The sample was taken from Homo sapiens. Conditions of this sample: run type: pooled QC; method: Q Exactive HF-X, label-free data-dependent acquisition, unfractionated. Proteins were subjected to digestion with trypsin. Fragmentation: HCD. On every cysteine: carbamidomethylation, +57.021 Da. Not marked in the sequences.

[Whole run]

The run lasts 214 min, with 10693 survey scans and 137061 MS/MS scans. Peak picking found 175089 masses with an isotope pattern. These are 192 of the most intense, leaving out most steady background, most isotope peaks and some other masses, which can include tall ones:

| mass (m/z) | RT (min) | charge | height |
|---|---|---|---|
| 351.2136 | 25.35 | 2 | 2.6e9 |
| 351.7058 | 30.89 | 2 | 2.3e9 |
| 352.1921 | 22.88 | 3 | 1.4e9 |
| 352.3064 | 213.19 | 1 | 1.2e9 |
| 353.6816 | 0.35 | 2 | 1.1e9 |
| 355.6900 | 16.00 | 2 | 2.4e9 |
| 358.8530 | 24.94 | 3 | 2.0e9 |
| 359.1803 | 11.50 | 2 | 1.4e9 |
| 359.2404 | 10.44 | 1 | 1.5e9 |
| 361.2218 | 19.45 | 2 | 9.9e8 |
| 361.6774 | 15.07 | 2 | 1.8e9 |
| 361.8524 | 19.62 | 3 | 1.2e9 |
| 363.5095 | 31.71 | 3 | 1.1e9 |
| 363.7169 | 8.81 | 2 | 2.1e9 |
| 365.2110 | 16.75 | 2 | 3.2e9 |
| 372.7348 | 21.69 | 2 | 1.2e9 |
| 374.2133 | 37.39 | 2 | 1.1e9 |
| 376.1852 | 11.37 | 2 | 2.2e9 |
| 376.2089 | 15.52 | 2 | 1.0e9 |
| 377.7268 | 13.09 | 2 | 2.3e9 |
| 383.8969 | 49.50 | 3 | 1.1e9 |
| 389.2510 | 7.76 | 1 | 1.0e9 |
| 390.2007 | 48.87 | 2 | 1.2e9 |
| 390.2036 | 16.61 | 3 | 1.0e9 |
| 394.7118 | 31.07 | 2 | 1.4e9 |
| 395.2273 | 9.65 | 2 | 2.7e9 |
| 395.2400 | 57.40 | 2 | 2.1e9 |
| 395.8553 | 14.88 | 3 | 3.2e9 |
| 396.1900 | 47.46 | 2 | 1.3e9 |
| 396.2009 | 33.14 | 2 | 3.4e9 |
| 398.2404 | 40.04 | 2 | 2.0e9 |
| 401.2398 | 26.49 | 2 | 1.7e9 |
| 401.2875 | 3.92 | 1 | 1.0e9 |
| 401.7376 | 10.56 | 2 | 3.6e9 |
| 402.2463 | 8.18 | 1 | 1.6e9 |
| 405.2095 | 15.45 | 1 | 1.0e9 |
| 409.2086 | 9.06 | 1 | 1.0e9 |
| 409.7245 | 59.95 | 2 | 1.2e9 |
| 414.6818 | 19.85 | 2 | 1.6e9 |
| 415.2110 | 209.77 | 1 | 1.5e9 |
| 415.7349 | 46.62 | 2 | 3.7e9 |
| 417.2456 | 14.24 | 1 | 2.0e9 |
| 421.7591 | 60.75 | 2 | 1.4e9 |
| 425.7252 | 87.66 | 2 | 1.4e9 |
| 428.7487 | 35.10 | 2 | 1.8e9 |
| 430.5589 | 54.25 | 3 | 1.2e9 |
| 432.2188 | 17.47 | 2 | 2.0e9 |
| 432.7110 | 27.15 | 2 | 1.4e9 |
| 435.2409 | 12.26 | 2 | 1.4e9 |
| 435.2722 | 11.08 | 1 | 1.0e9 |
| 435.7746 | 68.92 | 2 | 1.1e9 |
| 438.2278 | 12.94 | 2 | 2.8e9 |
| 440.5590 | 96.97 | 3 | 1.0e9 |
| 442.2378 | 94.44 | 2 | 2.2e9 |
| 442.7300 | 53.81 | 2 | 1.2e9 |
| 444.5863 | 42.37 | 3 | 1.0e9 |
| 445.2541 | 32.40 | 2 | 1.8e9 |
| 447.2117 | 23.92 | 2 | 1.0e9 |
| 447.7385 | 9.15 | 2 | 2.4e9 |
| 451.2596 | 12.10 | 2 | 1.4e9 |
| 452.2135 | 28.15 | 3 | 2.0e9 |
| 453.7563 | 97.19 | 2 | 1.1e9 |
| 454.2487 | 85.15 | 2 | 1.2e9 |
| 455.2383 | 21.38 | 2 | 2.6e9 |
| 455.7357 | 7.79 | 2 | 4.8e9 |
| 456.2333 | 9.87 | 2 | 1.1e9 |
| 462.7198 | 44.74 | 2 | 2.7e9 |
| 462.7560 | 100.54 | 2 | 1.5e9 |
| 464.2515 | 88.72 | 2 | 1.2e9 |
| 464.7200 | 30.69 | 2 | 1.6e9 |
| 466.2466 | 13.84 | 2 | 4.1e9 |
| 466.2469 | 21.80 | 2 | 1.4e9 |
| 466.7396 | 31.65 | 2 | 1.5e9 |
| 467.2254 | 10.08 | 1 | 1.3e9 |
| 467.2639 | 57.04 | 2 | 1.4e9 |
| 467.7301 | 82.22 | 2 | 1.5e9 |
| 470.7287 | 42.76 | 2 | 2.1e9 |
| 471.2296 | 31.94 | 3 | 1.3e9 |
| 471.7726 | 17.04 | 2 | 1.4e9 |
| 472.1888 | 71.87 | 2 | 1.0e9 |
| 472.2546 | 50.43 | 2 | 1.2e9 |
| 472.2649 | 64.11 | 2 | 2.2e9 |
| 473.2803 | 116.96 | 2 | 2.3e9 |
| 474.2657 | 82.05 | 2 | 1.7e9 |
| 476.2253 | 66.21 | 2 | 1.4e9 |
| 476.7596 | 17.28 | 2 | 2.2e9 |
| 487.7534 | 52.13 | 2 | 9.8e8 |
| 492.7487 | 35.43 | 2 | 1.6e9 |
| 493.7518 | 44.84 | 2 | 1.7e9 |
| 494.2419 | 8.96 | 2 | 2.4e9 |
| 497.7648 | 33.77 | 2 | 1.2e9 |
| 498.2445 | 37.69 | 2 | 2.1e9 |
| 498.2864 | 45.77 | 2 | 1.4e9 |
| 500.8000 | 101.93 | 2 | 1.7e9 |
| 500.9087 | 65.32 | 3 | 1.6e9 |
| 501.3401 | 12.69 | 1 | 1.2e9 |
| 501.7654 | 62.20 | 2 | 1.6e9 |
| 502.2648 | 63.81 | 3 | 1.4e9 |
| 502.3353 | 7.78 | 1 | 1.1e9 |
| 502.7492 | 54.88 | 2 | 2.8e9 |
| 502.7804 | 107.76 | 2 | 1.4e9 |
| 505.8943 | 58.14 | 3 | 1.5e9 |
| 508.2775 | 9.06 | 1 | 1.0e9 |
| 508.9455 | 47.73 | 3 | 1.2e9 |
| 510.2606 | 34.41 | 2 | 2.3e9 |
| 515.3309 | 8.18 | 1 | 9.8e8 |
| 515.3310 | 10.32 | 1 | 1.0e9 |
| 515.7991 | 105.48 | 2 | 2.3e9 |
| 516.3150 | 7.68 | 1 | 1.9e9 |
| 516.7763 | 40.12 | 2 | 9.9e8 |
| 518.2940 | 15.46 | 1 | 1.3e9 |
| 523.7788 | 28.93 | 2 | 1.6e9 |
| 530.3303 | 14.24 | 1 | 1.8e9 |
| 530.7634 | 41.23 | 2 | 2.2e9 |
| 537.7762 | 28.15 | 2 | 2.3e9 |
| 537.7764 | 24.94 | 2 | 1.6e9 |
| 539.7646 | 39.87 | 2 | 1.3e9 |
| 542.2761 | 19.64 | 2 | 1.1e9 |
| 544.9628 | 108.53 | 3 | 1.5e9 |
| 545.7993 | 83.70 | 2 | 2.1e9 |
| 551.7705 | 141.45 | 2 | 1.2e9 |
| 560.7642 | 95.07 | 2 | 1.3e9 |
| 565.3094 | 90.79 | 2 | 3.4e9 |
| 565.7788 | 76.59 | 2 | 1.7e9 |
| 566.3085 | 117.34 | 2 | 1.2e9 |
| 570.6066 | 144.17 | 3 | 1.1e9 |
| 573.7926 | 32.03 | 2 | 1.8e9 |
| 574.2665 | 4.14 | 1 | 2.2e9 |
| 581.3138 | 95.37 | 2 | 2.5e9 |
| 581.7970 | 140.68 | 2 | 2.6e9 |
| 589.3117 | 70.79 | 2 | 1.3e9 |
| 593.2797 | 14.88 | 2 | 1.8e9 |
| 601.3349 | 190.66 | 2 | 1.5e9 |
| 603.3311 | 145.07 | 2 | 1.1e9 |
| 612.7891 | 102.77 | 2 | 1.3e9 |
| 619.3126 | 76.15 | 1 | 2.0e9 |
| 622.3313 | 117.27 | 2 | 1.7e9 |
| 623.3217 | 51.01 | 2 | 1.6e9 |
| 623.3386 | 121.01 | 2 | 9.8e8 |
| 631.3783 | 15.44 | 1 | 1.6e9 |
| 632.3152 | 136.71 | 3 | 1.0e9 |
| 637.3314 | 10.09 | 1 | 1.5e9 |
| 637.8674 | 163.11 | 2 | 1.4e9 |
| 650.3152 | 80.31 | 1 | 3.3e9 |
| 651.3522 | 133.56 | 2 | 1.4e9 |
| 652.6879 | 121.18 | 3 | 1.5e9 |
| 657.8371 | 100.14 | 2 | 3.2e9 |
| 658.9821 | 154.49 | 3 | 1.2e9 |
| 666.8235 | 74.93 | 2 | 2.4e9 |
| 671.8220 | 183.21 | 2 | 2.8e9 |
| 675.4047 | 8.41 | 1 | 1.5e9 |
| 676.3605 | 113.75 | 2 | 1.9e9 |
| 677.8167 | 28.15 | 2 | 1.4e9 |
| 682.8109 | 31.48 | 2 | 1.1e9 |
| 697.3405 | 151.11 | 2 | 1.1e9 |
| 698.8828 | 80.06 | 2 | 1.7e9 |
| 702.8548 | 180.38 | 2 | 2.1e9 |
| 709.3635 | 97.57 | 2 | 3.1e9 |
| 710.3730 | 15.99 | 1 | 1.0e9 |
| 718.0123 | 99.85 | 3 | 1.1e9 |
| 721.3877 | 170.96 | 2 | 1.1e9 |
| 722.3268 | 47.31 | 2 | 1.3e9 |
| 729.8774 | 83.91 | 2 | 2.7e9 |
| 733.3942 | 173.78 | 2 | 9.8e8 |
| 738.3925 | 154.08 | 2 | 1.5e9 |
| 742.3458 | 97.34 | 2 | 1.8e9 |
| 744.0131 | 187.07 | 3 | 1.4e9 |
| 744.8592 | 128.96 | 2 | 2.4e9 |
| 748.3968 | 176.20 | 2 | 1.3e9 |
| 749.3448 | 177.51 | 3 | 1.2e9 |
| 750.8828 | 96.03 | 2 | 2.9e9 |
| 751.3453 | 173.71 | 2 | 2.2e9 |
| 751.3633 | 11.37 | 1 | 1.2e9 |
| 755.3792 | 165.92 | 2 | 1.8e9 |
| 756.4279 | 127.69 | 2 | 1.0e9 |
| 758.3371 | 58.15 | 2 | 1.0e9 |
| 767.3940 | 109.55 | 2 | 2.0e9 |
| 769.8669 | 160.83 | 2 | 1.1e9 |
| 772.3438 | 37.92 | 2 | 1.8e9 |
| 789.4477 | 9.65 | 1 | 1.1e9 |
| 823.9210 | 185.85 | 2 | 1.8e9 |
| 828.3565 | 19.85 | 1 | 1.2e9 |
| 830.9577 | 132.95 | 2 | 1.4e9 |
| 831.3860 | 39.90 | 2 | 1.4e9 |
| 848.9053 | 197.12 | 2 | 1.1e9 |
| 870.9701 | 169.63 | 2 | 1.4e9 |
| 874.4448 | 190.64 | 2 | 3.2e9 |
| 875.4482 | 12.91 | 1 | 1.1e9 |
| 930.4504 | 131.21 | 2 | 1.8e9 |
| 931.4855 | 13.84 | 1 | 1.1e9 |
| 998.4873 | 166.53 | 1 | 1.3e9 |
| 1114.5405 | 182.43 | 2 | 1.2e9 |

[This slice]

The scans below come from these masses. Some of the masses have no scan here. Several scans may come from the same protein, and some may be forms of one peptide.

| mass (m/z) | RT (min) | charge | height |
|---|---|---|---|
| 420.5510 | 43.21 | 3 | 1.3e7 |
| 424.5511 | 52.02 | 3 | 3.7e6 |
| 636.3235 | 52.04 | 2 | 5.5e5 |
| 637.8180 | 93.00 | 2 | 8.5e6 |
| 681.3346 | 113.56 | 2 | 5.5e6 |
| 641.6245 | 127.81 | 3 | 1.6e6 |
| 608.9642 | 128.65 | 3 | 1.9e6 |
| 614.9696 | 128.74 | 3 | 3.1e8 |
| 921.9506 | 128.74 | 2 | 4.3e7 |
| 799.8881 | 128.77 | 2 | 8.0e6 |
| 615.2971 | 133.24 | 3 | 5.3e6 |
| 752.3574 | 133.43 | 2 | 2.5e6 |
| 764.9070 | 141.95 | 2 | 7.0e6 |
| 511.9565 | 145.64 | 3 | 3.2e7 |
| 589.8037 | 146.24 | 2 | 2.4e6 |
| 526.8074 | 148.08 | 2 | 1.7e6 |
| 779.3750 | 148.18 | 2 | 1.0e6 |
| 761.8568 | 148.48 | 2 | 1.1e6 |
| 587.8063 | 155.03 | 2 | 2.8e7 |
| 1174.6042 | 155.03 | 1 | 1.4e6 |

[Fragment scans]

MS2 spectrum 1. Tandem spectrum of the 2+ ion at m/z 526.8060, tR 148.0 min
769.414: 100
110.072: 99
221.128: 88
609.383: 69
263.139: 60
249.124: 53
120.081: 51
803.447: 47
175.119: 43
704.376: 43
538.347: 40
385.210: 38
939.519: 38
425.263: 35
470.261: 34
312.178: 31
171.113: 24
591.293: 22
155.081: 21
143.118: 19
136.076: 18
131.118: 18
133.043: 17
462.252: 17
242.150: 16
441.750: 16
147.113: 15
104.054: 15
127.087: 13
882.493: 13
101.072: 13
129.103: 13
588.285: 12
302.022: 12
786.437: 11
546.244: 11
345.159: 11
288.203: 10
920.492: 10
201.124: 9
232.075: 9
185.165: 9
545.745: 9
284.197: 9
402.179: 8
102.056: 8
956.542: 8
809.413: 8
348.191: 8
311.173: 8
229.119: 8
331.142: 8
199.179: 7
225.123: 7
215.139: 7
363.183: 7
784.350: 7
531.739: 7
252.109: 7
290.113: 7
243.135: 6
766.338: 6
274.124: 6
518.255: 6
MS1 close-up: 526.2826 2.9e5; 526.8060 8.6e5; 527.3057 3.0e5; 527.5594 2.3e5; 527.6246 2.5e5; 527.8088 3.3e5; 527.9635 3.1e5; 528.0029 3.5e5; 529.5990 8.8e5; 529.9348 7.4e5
Peptide matches:
1. LGLCALIHR: 0.99
Protein: Alpha-actinin-2 (ACTN2, P35609)
Fragment assignments: 769.41 (y6); 110.07 (Imm-H); 609.38 (y5); 175.12 (y1); 538.35 (y4); 385.21 (y6++); 939.52 (y8); 425.26 (y3); 470.26 (y8++); 312.18 (y2); 171.11 (b2); 143.12 (a2); 133.04 (Imm-C(cam)); 441.75 (y7++); 882.49 (y7); 345.16 (int LCA); 232.08 (int CA); 284.20 (b3); 402.18 (int GLCA); 331.14 (int GLC); 274.12 (int LC)

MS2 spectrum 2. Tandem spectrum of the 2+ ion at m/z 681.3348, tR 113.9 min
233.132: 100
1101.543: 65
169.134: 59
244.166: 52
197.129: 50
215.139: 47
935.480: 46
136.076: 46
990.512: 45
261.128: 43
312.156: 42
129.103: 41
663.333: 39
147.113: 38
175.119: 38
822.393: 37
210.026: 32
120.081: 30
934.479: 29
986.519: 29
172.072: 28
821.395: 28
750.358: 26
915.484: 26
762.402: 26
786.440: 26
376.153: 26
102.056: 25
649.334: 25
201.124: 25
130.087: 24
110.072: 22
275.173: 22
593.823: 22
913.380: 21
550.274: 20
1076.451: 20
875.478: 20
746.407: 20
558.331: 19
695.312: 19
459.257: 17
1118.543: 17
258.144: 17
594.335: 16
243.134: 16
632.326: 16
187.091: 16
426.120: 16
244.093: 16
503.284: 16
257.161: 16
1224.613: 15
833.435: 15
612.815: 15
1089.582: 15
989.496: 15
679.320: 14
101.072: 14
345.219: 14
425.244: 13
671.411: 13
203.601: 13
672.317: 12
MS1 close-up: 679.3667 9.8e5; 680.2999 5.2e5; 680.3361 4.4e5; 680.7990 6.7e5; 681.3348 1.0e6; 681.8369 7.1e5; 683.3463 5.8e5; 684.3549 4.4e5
Peptide matches:
1. M[Oxidation]LDAEDIVNTPK: 0.99
Protein: Alpha-actinin-2 (ACTN2, P35609) (or a close relative)
Fragment assignments: 233.13 (a2); 1101.54 (y10); 244.17 (y2); 197.13 (b2-CH4SO); 261.13 (b2); 312.16 (b3-CH4SO); 129.10 (y1-H2O); 147.11 (y1); 986.52 (y9); 915.48 (y8); 786.44 (y7); 376.15 (b3); 102.06 (Imm-E); 649.33 (precursor-CH4SO++); 130.09 (y1-NH3); 558.33 (y5); 459.26 (y4); 345.22 (y3); 671.41 (y6)

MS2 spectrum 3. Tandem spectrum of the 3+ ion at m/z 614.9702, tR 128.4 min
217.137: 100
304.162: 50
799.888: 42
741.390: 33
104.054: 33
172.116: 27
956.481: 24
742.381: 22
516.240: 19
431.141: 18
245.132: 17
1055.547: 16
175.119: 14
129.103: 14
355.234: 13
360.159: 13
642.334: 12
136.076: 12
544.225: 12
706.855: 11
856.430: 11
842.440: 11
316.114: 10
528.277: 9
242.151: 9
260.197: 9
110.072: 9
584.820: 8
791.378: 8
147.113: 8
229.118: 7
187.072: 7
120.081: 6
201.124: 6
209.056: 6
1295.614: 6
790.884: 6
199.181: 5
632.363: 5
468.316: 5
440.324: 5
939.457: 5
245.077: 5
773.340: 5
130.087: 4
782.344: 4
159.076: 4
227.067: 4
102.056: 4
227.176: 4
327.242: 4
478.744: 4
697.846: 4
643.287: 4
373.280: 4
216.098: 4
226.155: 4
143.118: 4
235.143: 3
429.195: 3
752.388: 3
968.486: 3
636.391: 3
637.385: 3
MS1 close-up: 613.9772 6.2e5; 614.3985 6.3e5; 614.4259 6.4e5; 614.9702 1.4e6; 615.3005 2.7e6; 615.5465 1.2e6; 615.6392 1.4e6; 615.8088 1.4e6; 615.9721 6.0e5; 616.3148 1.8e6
Peptide matches:
1. MLDAEDIVNTPKPDER: 0.99
Protein: Alpha-actinin-2 (ACTN2, P35609)
Fragment assignments: 217.14 (a2); 304.16 (y2); 799.89 (y14++); 741.39 (y6); 104.05 (Imm-M); 956.48 (y8); 742.38 (y13++); 516.24 (y4); 431.14 (int DAED); 245.13 (b2); 1055.55 (y9); 175.12 (y1); 360.16 (b3); 642.33 (y11++); 706.86 (y12++); 856.43 (y15++); 842.44 (y7); 316.11 (int DAE); 528.28 (y9++); 584.82 (y10++); 791.38 (y14-NH3++); 229.12 (int LD); 187.07 (int DA); 201.12 (int LD-CO); 790.88 (y14-H2O++); 939.46 (y8-NH3); 245.08 (int ED); 159.08 (int DA-CO); 227.07 (int ED-H2O); 102.06 (Imm-E); 478.74 (y8++); 697.85 (y12-H2O++); 216.10 (int NT); 226.16 (int PK)

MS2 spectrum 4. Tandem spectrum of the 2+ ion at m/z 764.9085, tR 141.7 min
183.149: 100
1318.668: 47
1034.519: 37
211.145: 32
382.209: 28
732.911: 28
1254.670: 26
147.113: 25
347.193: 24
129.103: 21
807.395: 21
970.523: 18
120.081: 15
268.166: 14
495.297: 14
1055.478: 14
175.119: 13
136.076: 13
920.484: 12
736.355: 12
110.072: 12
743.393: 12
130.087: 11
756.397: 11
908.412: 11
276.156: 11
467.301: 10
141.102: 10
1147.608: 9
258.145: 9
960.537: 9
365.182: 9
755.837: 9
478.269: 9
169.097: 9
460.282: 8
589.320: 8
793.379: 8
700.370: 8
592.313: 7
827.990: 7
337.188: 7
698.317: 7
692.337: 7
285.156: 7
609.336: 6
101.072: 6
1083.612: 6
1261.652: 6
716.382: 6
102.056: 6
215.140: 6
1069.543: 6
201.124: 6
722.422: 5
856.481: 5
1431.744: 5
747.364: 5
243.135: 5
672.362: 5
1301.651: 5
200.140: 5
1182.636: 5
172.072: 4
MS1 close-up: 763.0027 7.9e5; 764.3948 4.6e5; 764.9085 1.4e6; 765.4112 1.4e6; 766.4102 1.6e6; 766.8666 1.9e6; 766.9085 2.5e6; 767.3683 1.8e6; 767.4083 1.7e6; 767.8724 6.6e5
Peptide matches:
1. PIGNINLAM[Oxidation]EIAEK: 0.99
Protein: Alpha-actinin-2 (ACTN2, P35609)
Fragment assignments: 183.15 (a2); 1318.67 (y12); 1034.52 (y9); 211.15 (b2); 382.21 (b4); 732.91 (precursor-CH4SO++); 1254.67 (y12-CH4SO); 147.11 (y1); 347.19 (y3); 129.10 (y1-H2O); 807.40 (y7); 970.52 (y9-CH4SO); 268.17 (b3); 495.30 (b5); 920.48 (y8); 736.36 (y6); 743.39 (y7-CH4SO); 130.09 (y1-NH3); 756.40 (precursor-NH3++); 276.16 (y2); 467.30 (a5); 1147.61 (y10); 258.15 (y2-H2O); 365.18 (b4-NH3); 478.27 (b5-NH3); 460.28 (y4); 589.32 (y5); 592.31 (b6-NH3); 285.16 (int IGN); 609.34 (b6); 1083.61 (y10-CH4SO); 1261.65 (y11); 716.38 (y13++); 102.06 (Imm-E); 215.14 (int EI-CO); 1069.54 (b10); 722.42 (b7); 856.48 (y8-CH4SO); 1431.74 (y13); 243.14 (int EI); 672.36 (y6-CH4SO); 1301.65 (y12-NH3); 1182.64 (b11); 172.07 (int GN)

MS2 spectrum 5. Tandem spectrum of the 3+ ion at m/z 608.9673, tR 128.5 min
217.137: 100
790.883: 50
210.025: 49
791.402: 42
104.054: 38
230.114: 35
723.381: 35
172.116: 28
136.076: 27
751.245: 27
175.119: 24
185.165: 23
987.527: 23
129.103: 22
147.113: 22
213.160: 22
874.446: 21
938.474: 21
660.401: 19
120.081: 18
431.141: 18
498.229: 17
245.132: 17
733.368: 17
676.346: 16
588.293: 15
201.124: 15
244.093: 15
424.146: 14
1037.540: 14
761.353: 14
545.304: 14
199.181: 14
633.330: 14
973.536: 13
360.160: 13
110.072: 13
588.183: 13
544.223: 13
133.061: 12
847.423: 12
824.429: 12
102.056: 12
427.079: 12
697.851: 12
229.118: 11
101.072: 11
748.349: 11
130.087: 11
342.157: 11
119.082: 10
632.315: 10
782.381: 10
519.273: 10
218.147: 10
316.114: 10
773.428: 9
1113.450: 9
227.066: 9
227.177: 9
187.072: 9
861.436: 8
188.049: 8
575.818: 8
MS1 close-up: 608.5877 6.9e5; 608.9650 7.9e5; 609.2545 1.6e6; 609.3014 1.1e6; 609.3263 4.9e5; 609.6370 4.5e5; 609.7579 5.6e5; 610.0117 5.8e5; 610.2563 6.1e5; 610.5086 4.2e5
Relative to scan 3, the neutral mass is about 18.01 Da lighter. Recurring here: scan 3's b2, b3 and y1. Moved by the same mass: scan 3's y4 to 498.23, y6 to 723.38, y7 to 824.43, y8 to 938.47, y9 to 1037.54.
Peptide matches:
1. MLDAEDIVNTPKPD[Dehydrated]ER: 0.60
2. MLDAEDIVNTPKPDE[Dehydrated]R: 0.25
Protein: Alpha-actinin-2 (ACTN2, P35609)
Fragment assignments under the best match: 217.14 (a2); 790.88 (y14++); 104.05 (Imm-M); 723.38 (y6); 175.12 (y1); 938.47 (y8); 431.14 (int DAED); 498.23 (y4); 245.13 (b2); 733.37 (y13++); 1037.54 (y9); 633.33 (y11++); 360.16 (b3); 847.42 (y15++); 824.43 (y7); 102.06 (Imm-E); 697.85 (y12++); 519.27 (y9++); 316.11 (int DAE); 575.82 (y10++)

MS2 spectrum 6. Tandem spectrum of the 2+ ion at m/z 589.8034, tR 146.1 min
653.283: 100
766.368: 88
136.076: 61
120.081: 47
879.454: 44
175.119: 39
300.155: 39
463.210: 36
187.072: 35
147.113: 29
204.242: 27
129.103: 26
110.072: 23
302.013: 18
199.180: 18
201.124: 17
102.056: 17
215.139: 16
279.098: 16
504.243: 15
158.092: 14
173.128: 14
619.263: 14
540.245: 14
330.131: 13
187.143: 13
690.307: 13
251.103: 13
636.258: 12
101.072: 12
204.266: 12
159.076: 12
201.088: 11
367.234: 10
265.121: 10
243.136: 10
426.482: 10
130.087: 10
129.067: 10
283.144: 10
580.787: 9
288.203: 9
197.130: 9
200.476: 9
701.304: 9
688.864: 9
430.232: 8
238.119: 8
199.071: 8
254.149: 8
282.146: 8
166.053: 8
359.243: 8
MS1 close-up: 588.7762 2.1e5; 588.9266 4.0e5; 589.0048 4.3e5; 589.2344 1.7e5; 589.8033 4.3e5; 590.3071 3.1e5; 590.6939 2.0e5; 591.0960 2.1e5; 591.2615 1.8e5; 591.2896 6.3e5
Peptide matches:
1. EGLLLW[Trp->Kynurenin]CQR: 0.90
Protein: Alpha-actinin-2 (ACTN2, P35609) (or a close relative)
Fragment assignments: 653.28 (y4); 766.37 (y5); 879.45 (y6); 175.12 (y1); 300.16 (b3); 463.21 (y3); 187.07 (b2); 102.06 (a1); 158.09 (y1-NH3); 636.26 (y4-NH3); 101.07 (Imm-Q); 159.08 (a2); 580.79 (precursor-H2O++); 282.15 (b3-H2O)

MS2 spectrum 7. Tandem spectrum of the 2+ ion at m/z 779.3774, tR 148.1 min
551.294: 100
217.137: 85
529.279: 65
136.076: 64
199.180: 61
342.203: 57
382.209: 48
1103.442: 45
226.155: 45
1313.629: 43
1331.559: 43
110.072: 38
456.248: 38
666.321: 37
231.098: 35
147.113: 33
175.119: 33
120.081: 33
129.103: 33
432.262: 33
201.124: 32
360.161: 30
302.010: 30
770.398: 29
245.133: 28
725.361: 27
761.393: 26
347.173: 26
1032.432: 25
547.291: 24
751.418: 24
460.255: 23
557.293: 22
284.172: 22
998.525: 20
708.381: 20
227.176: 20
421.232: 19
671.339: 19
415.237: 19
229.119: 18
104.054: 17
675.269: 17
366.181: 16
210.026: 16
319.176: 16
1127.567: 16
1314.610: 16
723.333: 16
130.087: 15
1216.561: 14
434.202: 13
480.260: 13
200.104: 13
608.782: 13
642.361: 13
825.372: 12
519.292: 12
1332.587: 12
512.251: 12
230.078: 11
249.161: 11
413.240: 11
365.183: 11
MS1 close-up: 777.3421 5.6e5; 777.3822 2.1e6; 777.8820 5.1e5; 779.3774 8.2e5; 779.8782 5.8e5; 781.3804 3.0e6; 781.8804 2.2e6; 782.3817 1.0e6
Against scan 3, the neutral mass is about 285.15 Da lighter. Recurring here: scan 3's b2 and b3. Shifted by that mass: scan 3's y4 to 231.10 (y2 here), y6 to 456.25 (y4 here), y7 to 557.29 (y5 here), y8 to 671.34 (y6 here).
Peptide matches:
1. MLDAEDIVNTPKPD: 0.99
Protein: Alpha-actinin-2 (ACTN2, P35609) (or a close relative)
Fragment assignments: 217.14 (a2); 1313.63 (y12); 456.25 (y4); 231.10 (y2); 360.16 (b3); 245.13 (b2); 557.29 (y5); 998.53 (y9); 671.34 (y6); 104.05 (Imm-M); 675.27 (b6); 1127.57 (y10)

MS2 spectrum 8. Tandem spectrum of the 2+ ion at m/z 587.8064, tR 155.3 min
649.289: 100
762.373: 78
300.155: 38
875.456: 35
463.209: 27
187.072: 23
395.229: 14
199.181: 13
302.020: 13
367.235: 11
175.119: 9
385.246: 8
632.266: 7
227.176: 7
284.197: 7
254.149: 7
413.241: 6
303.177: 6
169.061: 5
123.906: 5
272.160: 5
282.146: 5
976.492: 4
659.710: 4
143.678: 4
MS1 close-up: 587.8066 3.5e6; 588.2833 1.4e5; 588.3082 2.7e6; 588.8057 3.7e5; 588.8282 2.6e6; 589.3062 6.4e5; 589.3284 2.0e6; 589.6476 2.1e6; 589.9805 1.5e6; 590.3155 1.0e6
Relative to scan 6, this peptide measures about 3.99 Da lighter. Shared peaks include that scan's b2, b3, y1 and y3. Shifted by that mass: scan 6's y4 to 649.29, y5 to 762.37, y6 to 875.46.
Peptide matches:
1. EGLLLWCQR: 0.99
Protein: Alpha-actinin-2 (ACTN2, P35609) (or a close relative)
Fragment assignments: 649.29 (y4); 762.37 (y5); 300.16 (b3); 875.46 (y6); 463.21 (y3); 187.07 (b2); 395.23 (b4-H2O); 199.18 (int LL-CO); 175.12 (y1); 385.25 (a4); 632.27 (y4-NH3); 227.18 (int LL); 284.20 (int GLL); 413.24 (b4); 303.18 (y2); 169.06 (b2-H2O); 272.16 (a3); 282.15 (b3-H2O)

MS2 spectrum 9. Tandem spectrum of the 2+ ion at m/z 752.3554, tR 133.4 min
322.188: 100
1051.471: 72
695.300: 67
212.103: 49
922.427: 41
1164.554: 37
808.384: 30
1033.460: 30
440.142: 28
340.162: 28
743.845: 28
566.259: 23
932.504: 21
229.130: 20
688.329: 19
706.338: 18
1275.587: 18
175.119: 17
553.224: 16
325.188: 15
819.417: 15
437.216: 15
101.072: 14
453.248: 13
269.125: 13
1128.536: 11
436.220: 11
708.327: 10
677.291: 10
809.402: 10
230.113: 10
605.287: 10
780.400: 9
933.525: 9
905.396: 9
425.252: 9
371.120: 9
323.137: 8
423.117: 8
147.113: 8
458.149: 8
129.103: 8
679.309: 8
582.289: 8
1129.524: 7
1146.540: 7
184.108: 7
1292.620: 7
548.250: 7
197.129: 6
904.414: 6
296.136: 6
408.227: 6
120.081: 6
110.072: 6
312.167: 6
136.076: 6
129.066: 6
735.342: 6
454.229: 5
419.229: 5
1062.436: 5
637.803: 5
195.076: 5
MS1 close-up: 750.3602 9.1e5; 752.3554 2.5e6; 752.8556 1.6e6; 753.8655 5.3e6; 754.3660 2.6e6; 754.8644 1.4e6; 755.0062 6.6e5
Peptide matches:
1. AGT[Dehydrated]QIENIEEDFR: 0.90
Protein: Alpha-actinin-2 (ACTN2, P35609) (or a close relative)
Fragment assignments: 322.19 (y2); 1051.47 (y8); 695.30 (y5); 212.10 (b3); 922.43 (y7); 1164.55 (y9); 808.38 (y6); 1033.46 (y8-H2O); 340.16 (b4); 743.85 (precursor-NH3++); 566.26 (y4); 688.33 (y11++); 1275.59 (y10-NH3); 175.12 (y1); 325.19 (int T[Dehydrated]QI); 437.22 (y3); 101.07 (a2); 453.25 (b5); 269.13 (int GT[Dehydrated]Q); 436.22 (b5-NH3); 708.33 (y12-NH3++); 677.29 (y5-H2O); 905.40 (y7-NH3); 425.25 (a5); 323.14 (b4-NH3); 679.31 (b7-NH3); 582.29 (b6); 1146.54 (y9-H2O); 184.11 (a3); 1292.62 (y10); 548.25 (y4-H2O); 904.41 (y7-H2O); 120.08 (Imm-F); 312.17 (a4); 129.07 (b2); 454.23 (int T[Dehydrated]QIE); 637.80 (y10-H2O++)

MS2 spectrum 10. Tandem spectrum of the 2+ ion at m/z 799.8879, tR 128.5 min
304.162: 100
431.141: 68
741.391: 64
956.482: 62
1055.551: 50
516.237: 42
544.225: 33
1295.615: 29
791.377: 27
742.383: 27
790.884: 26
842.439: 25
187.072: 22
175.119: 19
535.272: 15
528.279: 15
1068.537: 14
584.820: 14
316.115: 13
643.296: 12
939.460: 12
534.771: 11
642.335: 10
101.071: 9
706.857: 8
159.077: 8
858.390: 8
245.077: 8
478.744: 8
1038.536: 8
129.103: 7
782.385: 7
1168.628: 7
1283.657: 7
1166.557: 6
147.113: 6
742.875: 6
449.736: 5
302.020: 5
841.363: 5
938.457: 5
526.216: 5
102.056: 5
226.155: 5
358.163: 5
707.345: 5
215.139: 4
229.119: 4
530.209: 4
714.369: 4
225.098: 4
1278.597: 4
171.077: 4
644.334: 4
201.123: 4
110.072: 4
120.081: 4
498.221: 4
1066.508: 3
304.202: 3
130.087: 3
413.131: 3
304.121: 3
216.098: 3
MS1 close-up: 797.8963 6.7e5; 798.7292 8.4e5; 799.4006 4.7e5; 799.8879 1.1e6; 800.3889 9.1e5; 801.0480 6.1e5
Relative to scan 3, the neutral mass is about 244.13 Da lighter. The two peak together, so the shorter may have broken off the longer in the ion source. Shared peaks include that scan's y7, y8, y8++, y9, y9++, y10++, y11++ and y12++.
Peptide matches:
1. DAEDIVNTPKPDER: 0.99
Protein: Alpha-actinin-2 (ACTN2, P35609)
Fragment assignments: 304.16 (y2); 431.14 (b4); 741.39 (y6); 956.48 (y8); 1055.55 (y9); 516.24 (y4); 544.23 (b5); 1295.62 (b12); 791.38 (precursor-NH3++); 790.88 (precursor-H2O++); 842.44 (y7); 187.07 (b2); 175.12 (y1); 528.28 (y9++); 584.82 (y10++); 316.12 (b3); 643.30 (b6); 939.46 (y8-NH3); 642.34 (y11++); 706.86 (y12++); 159.08 (a2); 858.39 (b8); 245.08 (int ED); 478.74 (y8++); 1168.63 (y10); 1283.66 (y11); 841.36 (b8-NH3); 526.22 (b5-H2O); 102.06 (Imm-E); 226.16 (int PK); 358.16 (int EDI); 229.12 (int DI); 1278.60 (b12-NH3); 644.33 (y5); 201.12 (int DI-CO); 1066.51 (b10-NH3); 413.13 (b4-H2O); 216.10 (int NT)

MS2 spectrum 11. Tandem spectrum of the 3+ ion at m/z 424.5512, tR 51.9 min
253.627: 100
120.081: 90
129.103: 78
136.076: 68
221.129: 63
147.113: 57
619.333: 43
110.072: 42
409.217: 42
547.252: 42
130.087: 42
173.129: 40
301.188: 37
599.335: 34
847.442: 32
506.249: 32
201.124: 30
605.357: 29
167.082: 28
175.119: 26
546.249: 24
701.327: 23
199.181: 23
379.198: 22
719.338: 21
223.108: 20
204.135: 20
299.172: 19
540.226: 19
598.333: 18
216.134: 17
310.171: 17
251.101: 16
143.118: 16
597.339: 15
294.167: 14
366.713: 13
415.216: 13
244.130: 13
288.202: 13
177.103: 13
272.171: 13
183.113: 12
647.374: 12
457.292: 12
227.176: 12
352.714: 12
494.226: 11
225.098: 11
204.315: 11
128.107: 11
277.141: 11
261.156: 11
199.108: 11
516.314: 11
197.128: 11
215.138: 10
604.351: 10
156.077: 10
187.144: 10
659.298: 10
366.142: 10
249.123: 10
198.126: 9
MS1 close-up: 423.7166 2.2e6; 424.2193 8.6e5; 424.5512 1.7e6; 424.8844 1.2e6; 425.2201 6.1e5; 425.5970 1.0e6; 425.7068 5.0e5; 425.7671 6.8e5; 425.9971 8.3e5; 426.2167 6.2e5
Peptide matches:
1. HRPDLIDYS[Formyl]K: 0.85
Protein: Alpha-actinin-2 (ACTN2, P35609)
Fragment assignments: 253.63 (b4++); 129.10 (y1-H2O); 136.08 (Imm-Y); 147.11 (y1); 619.33 (b5); 110.07 (Imm-H); 130.09 (y1-NH3); 847.44 (b7); 506.25 (b4); 540.23 (y4); 310.17 (b5++); 294.17 (b2); 366.71 (b6++); 415.22 (b7-H2O++); 244.13 (y2-H2O); 277.14 (b2-NH3)

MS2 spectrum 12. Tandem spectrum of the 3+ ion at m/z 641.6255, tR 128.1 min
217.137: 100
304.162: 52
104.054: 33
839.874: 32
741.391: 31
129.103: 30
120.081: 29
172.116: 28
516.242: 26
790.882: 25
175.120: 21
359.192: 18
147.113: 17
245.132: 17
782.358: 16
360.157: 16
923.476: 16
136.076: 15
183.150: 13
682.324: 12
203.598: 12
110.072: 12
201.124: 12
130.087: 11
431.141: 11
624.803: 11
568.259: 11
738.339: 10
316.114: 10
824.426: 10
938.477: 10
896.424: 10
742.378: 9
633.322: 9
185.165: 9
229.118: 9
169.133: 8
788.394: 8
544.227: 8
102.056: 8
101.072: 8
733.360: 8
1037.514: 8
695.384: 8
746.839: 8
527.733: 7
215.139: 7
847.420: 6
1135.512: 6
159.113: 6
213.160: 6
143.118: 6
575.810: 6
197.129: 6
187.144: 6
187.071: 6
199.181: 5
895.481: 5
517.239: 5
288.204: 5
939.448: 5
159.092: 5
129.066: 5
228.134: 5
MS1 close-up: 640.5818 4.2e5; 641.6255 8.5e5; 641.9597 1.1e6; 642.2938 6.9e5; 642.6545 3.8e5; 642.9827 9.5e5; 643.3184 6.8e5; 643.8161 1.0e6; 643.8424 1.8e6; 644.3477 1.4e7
Against scan 3, this peptide measures about 79.97 Da heavier. The peaks in common include that scan's b2, b3, y1, y2, y4 and y6. Moved by the same mass, divided by the ion's charge: scan 3's y9 to 1135.51, y9++ to 568.26, y10++ to 624.80, y11++ to 682.32, y12++ to 746.84.
Peptide matches:
1. MLDAEDIVNT[Phospho]PKPDER: 0.99
Protein: Alpha-actinin-2 (ACTN2, P35609)
Fragment assignments: 217.14 (a2); 304.16 (y2); 104.05 (Imm-M); 839.87 (y14++); 741.39 (y6); 516.24 (y4); 790.88 (y14-H3PO4++); 175.12 (y1); 245.13 (b2); 782.36 (y13++); 360.16 (b3); 682.32 (y11++); 201.12 (int LD-CO); 431.14 (int DAED); 624.80 (y10++); 568.26 (y9++); 316.11 (int DAE); 824.43 (y7-H3PO4); 938.48 (y8-H3PO4); 896.42 (y15++); 633.32 (y11-H3PO4++); 185.17 (int IV-CO); 229.12 (int LD); 102.06 (Imm-E); 746.84 (y12++); 847.42 (y15-H3PO4++); 1135.51 (y9); 213.16 (int IV); 575.81 (y10-H3PO4++); 187.07 (int DA)

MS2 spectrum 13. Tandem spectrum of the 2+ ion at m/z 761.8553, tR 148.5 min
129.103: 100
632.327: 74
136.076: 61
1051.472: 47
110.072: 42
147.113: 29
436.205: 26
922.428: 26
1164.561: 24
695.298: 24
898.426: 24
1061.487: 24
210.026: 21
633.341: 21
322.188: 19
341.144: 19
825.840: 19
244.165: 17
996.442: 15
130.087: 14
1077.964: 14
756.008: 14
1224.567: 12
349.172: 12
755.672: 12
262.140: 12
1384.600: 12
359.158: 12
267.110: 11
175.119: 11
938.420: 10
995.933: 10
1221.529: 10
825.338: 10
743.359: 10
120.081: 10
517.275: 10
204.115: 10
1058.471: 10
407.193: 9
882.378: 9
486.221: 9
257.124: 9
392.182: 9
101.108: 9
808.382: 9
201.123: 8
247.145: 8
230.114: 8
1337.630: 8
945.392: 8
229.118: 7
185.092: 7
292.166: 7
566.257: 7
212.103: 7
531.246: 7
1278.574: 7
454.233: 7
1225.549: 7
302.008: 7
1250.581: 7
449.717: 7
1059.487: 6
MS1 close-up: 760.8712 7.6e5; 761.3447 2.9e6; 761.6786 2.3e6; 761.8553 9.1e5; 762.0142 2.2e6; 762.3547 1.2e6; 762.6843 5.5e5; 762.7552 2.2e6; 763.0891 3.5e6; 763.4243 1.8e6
Compared with scan 9, this peptide measures about 19.00 Da heavier. The peaks in common include that scan's y1, y2, y4, y5, y6, y7, y8 and y9. Shifted by that mass: that scan's b4 to 359.16.
Peptide matches:
1. AGTQ[Deamidated]IENIEEDFR: 0.99
Protein: Alpha-actinin-2 (ACTN2, P35609) (or a close relative)
Fragment assignments: 1051.47 (y8); 922.43 (y7); 1164.56 (y9); 695.30 (y5); 322.19 (y2); 341.14 (b4-H2O); 359.16 (b4); 175.12 (y1); 120.08 (Imm-F); 486.22 (int Q[Deamidated]IEN); 808.38 (y6); 230.11 (b3); 566.26 (y4); 212.10 (b3-H2O); 454.23 (b5-H2O)

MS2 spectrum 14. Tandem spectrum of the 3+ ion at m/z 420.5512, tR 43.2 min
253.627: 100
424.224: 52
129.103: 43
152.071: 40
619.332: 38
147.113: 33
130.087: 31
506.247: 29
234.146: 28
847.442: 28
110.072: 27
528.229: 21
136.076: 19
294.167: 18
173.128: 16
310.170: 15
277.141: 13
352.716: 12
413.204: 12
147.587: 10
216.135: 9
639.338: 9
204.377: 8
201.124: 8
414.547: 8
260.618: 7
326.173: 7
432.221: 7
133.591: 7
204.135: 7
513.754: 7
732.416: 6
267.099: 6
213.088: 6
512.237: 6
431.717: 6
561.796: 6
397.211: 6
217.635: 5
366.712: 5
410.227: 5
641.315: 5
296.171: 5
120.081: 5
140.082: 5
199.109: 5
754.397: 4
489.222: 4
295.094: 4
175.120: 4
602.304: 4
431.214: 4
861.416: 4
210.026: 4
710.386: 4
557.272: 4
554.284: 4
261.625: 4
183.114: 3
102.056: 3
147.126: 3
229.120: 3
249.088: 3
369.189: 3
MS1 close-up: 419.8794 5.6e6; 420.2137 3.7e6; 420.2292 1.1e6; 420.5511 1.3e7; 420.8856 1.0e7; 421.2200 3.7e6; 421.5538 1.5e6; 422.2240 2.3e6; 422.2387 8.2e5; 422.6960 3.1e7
Peptide matches: no confident match

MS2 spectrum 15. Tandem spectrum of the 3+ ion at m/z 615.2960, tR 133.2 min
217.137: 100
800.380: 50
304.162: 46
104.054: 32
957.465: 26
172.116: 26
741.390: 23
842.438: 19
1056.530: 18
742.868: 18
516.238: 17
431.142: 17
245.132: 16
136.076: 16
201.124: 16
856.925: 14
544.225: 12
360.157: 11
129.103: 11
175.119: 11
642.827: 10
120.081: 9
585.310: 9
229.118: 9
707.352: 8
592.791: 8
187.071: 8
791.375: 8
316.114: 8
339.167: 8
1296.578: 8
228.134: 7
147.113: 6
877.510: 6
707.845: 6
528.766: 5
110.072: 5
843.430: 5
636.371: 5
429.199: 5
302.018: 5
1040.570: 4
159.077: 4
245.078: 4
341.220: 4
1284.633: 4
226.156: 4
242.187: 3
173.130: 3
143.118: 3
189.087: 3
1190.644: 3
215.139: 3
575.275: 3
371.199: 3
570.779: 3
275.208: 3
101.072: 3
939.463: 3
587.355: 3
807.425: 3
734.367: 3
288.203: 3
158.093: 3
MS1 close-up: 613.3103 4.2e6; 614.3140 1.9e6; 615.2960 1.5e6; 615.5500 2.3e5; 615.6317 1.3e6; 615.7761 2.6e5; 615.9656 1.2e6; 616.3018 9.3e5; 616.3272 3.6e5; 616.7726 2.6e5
Relative to scan 3, the neutral mass is about 0.98 Da heavier. Recurring here: that scan's b2, b3, y1, y2, y4, y6 and y7. Shifted by that mass, divided by the ion's charge: that scan's y8 to 957.47, y9 to 1056.53, y9++ to 528.77, y10++ to 585.31, y11++ to 642.83.
Peptide matches:
1. MLDAEDIVN[Deamidated]TPKPDER: 0.99
Protein: Alpha-actinin-2 (ACTN2, P35609)
Fragment assignments: 217.14 (a2); 800.38 (y14++); 304.16 (y2); 104.05 (Imm-M); 957.47 (y8); 741.39 (y6); 842.44 (y7); 1056.53 (y9); 742.87 (y13++); 516.24 (y4); 431.14 (int DAED); 245.13 (b2); 201.12 (int LD-CO); 856.93 (y15++); 360.16 (b3); 175.12 (y1); 642.83 (y11++); 585.31 (y10++); 229.12 (int LD); 707.35 (y12++); 187.07 (int DA); 791.38 (y14-H2O++); 316.11 (int DAE); 528.77 (y9++); 429.20 (int LDAE); 159.08 (int DA-CO); 245.08 (int ED); 1284.63 (y11); 226.16 (int PK); 371.20 (y6++); 939.46 (y8-H2O); 158.09 (y1-NH3)

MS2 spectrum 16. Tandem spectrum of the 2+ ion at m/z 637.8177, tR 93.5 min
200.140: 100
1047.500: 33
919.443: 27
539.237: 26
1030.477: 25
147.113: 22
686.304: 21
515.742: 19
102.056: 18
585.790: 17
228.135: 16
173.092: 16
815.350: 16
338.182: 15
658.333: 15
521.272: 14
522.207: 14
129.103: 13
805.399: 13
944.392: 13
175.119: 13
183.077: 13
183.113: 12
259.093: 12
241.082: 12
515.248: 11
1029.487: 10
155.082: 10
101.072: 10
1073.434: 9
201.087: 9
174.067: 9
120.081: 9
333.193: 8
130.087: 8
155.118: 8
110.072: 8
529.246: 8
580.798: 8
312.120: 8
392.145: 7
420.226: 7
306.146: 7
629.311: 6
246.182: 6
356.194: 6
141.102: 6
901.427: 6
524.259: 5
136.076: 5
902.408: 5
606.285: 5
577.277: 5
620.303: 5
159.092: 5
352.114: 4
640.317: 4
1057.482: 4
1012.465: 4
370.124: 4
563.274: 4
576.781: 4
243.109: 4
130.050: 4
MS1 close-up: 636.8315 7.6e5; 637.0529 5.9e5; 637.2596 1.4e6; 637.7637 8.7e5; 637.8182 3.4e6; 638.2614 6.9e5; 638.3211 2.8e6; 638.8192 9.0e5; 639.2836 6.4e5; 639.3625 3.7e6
Peptide matches:
1. NIQNFHTSWK: 0.99
Protein: Alpha-actinin-2 (ACTN2, P35609)
Fragment assignments: 200.14 (a2); 1047.50 (y8); 919.44 (y7); 1030.48 (y8-NH3); 147.11 (y1); 515.74 (y8-NH3++); 228.14 (b2); 338.18 (b3-H2O); 658.33 (y5); 521.27 (y4); 129.10 (y1-H2O); 805.40 (y6); 515.25 (y8-H2O++); 1029.49 (y8-H2O); 101.07 (Imm-Q); 120.08 (Imm-F); 333.19 (y2); 130.09 (y1-NH3); 110.07 (Imm-H); 580.80 (y9++); 420.23 (y3); 629.31 (precursor-NH3++); 356.19 (b3); 901.43 (y7-H2O); 524.26 (y8++); 902.41 (y7-NH3); 159.09 (Imm-W); 640.32 (y5-H2O); 243.11 (int QN)

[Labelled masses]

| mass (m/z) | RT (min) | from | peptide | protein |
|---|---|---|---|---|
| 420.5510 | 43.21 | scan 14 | no label | - |
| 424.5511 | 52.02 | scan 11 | HRPDLIDYS[Formyl]K | ACTN2 |
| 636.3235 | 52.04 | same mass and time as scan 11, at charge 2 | HRPDLIDYS[Formyl]K | ACTN2 |
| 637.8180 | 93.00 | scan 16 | NIQNFHTSWK | ACTN2 |
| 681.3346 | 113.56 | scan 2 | M[Oxidation]LDAEDIVNTPK | ACTN2 (or a close relative) |
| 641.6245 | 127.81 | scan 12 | MLDAEDIVNT[Phospho]PKPDER | ACTN2 |
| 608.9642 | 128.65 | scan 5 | MLDAEDIVNTPKPD[Dehydrated]ER (site uncertain) | ACTN2 |
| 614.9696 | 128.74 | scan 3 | MLDAEDIVNTPKPDER | ACTN2 |
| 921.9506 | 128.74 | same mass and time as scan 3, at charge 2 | MLDAEDIVNTPKPDER | ACTN2 |
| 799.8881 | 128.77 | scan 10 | DAEDIVNTPKPDER | ACTN2 |
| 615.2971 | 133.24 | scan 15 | MLDAEDIVN[Deamidated]TPKPDER | ACTN2 |
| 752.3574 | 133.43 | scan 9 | AGT[Dehydrated]QIENIEEDFR | ACTN2 (or a close relative) |
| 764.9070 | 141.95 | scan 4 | PIGNINLAM[Oxidation]EIAEK | ACTN2 |
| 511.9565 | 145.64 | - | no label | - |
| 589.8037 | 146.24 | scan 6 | EGLLLW[Trp->Kynurenin]CQR | ACTN2 (or a close relative) |
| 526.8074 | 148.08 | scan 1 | LGLCALIHR | ACTN2 |
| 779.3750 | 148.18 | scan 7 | MLDAEDIVNTPKPD | ACTN2 (or a close relative) |
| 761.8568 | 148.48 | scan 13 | AGTQ[Deamidated]IENIEEDFR | ACTN2 (or a close relative) |
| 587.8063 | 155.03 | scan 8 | EGLLLWCQR | ACTN2 (or a close relative) |
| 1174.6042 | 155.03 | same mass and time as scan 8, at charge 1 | EGLLLWCQR | ACTN2 (or a close relative) |

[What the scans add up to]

- Scans 1, 2, 3, 4, 5, 6, 7, 8, 9, 10, 11, 12, 13, 15 and 16: 10 peptides of Alpha-actinin-2 (ACTN2, P35609). These scans cover residues 55-67, 155-163, 172-181, 184-202, 208-221 and 228-243 of its 894 residues. 4 of the peptides could also come from a close relative.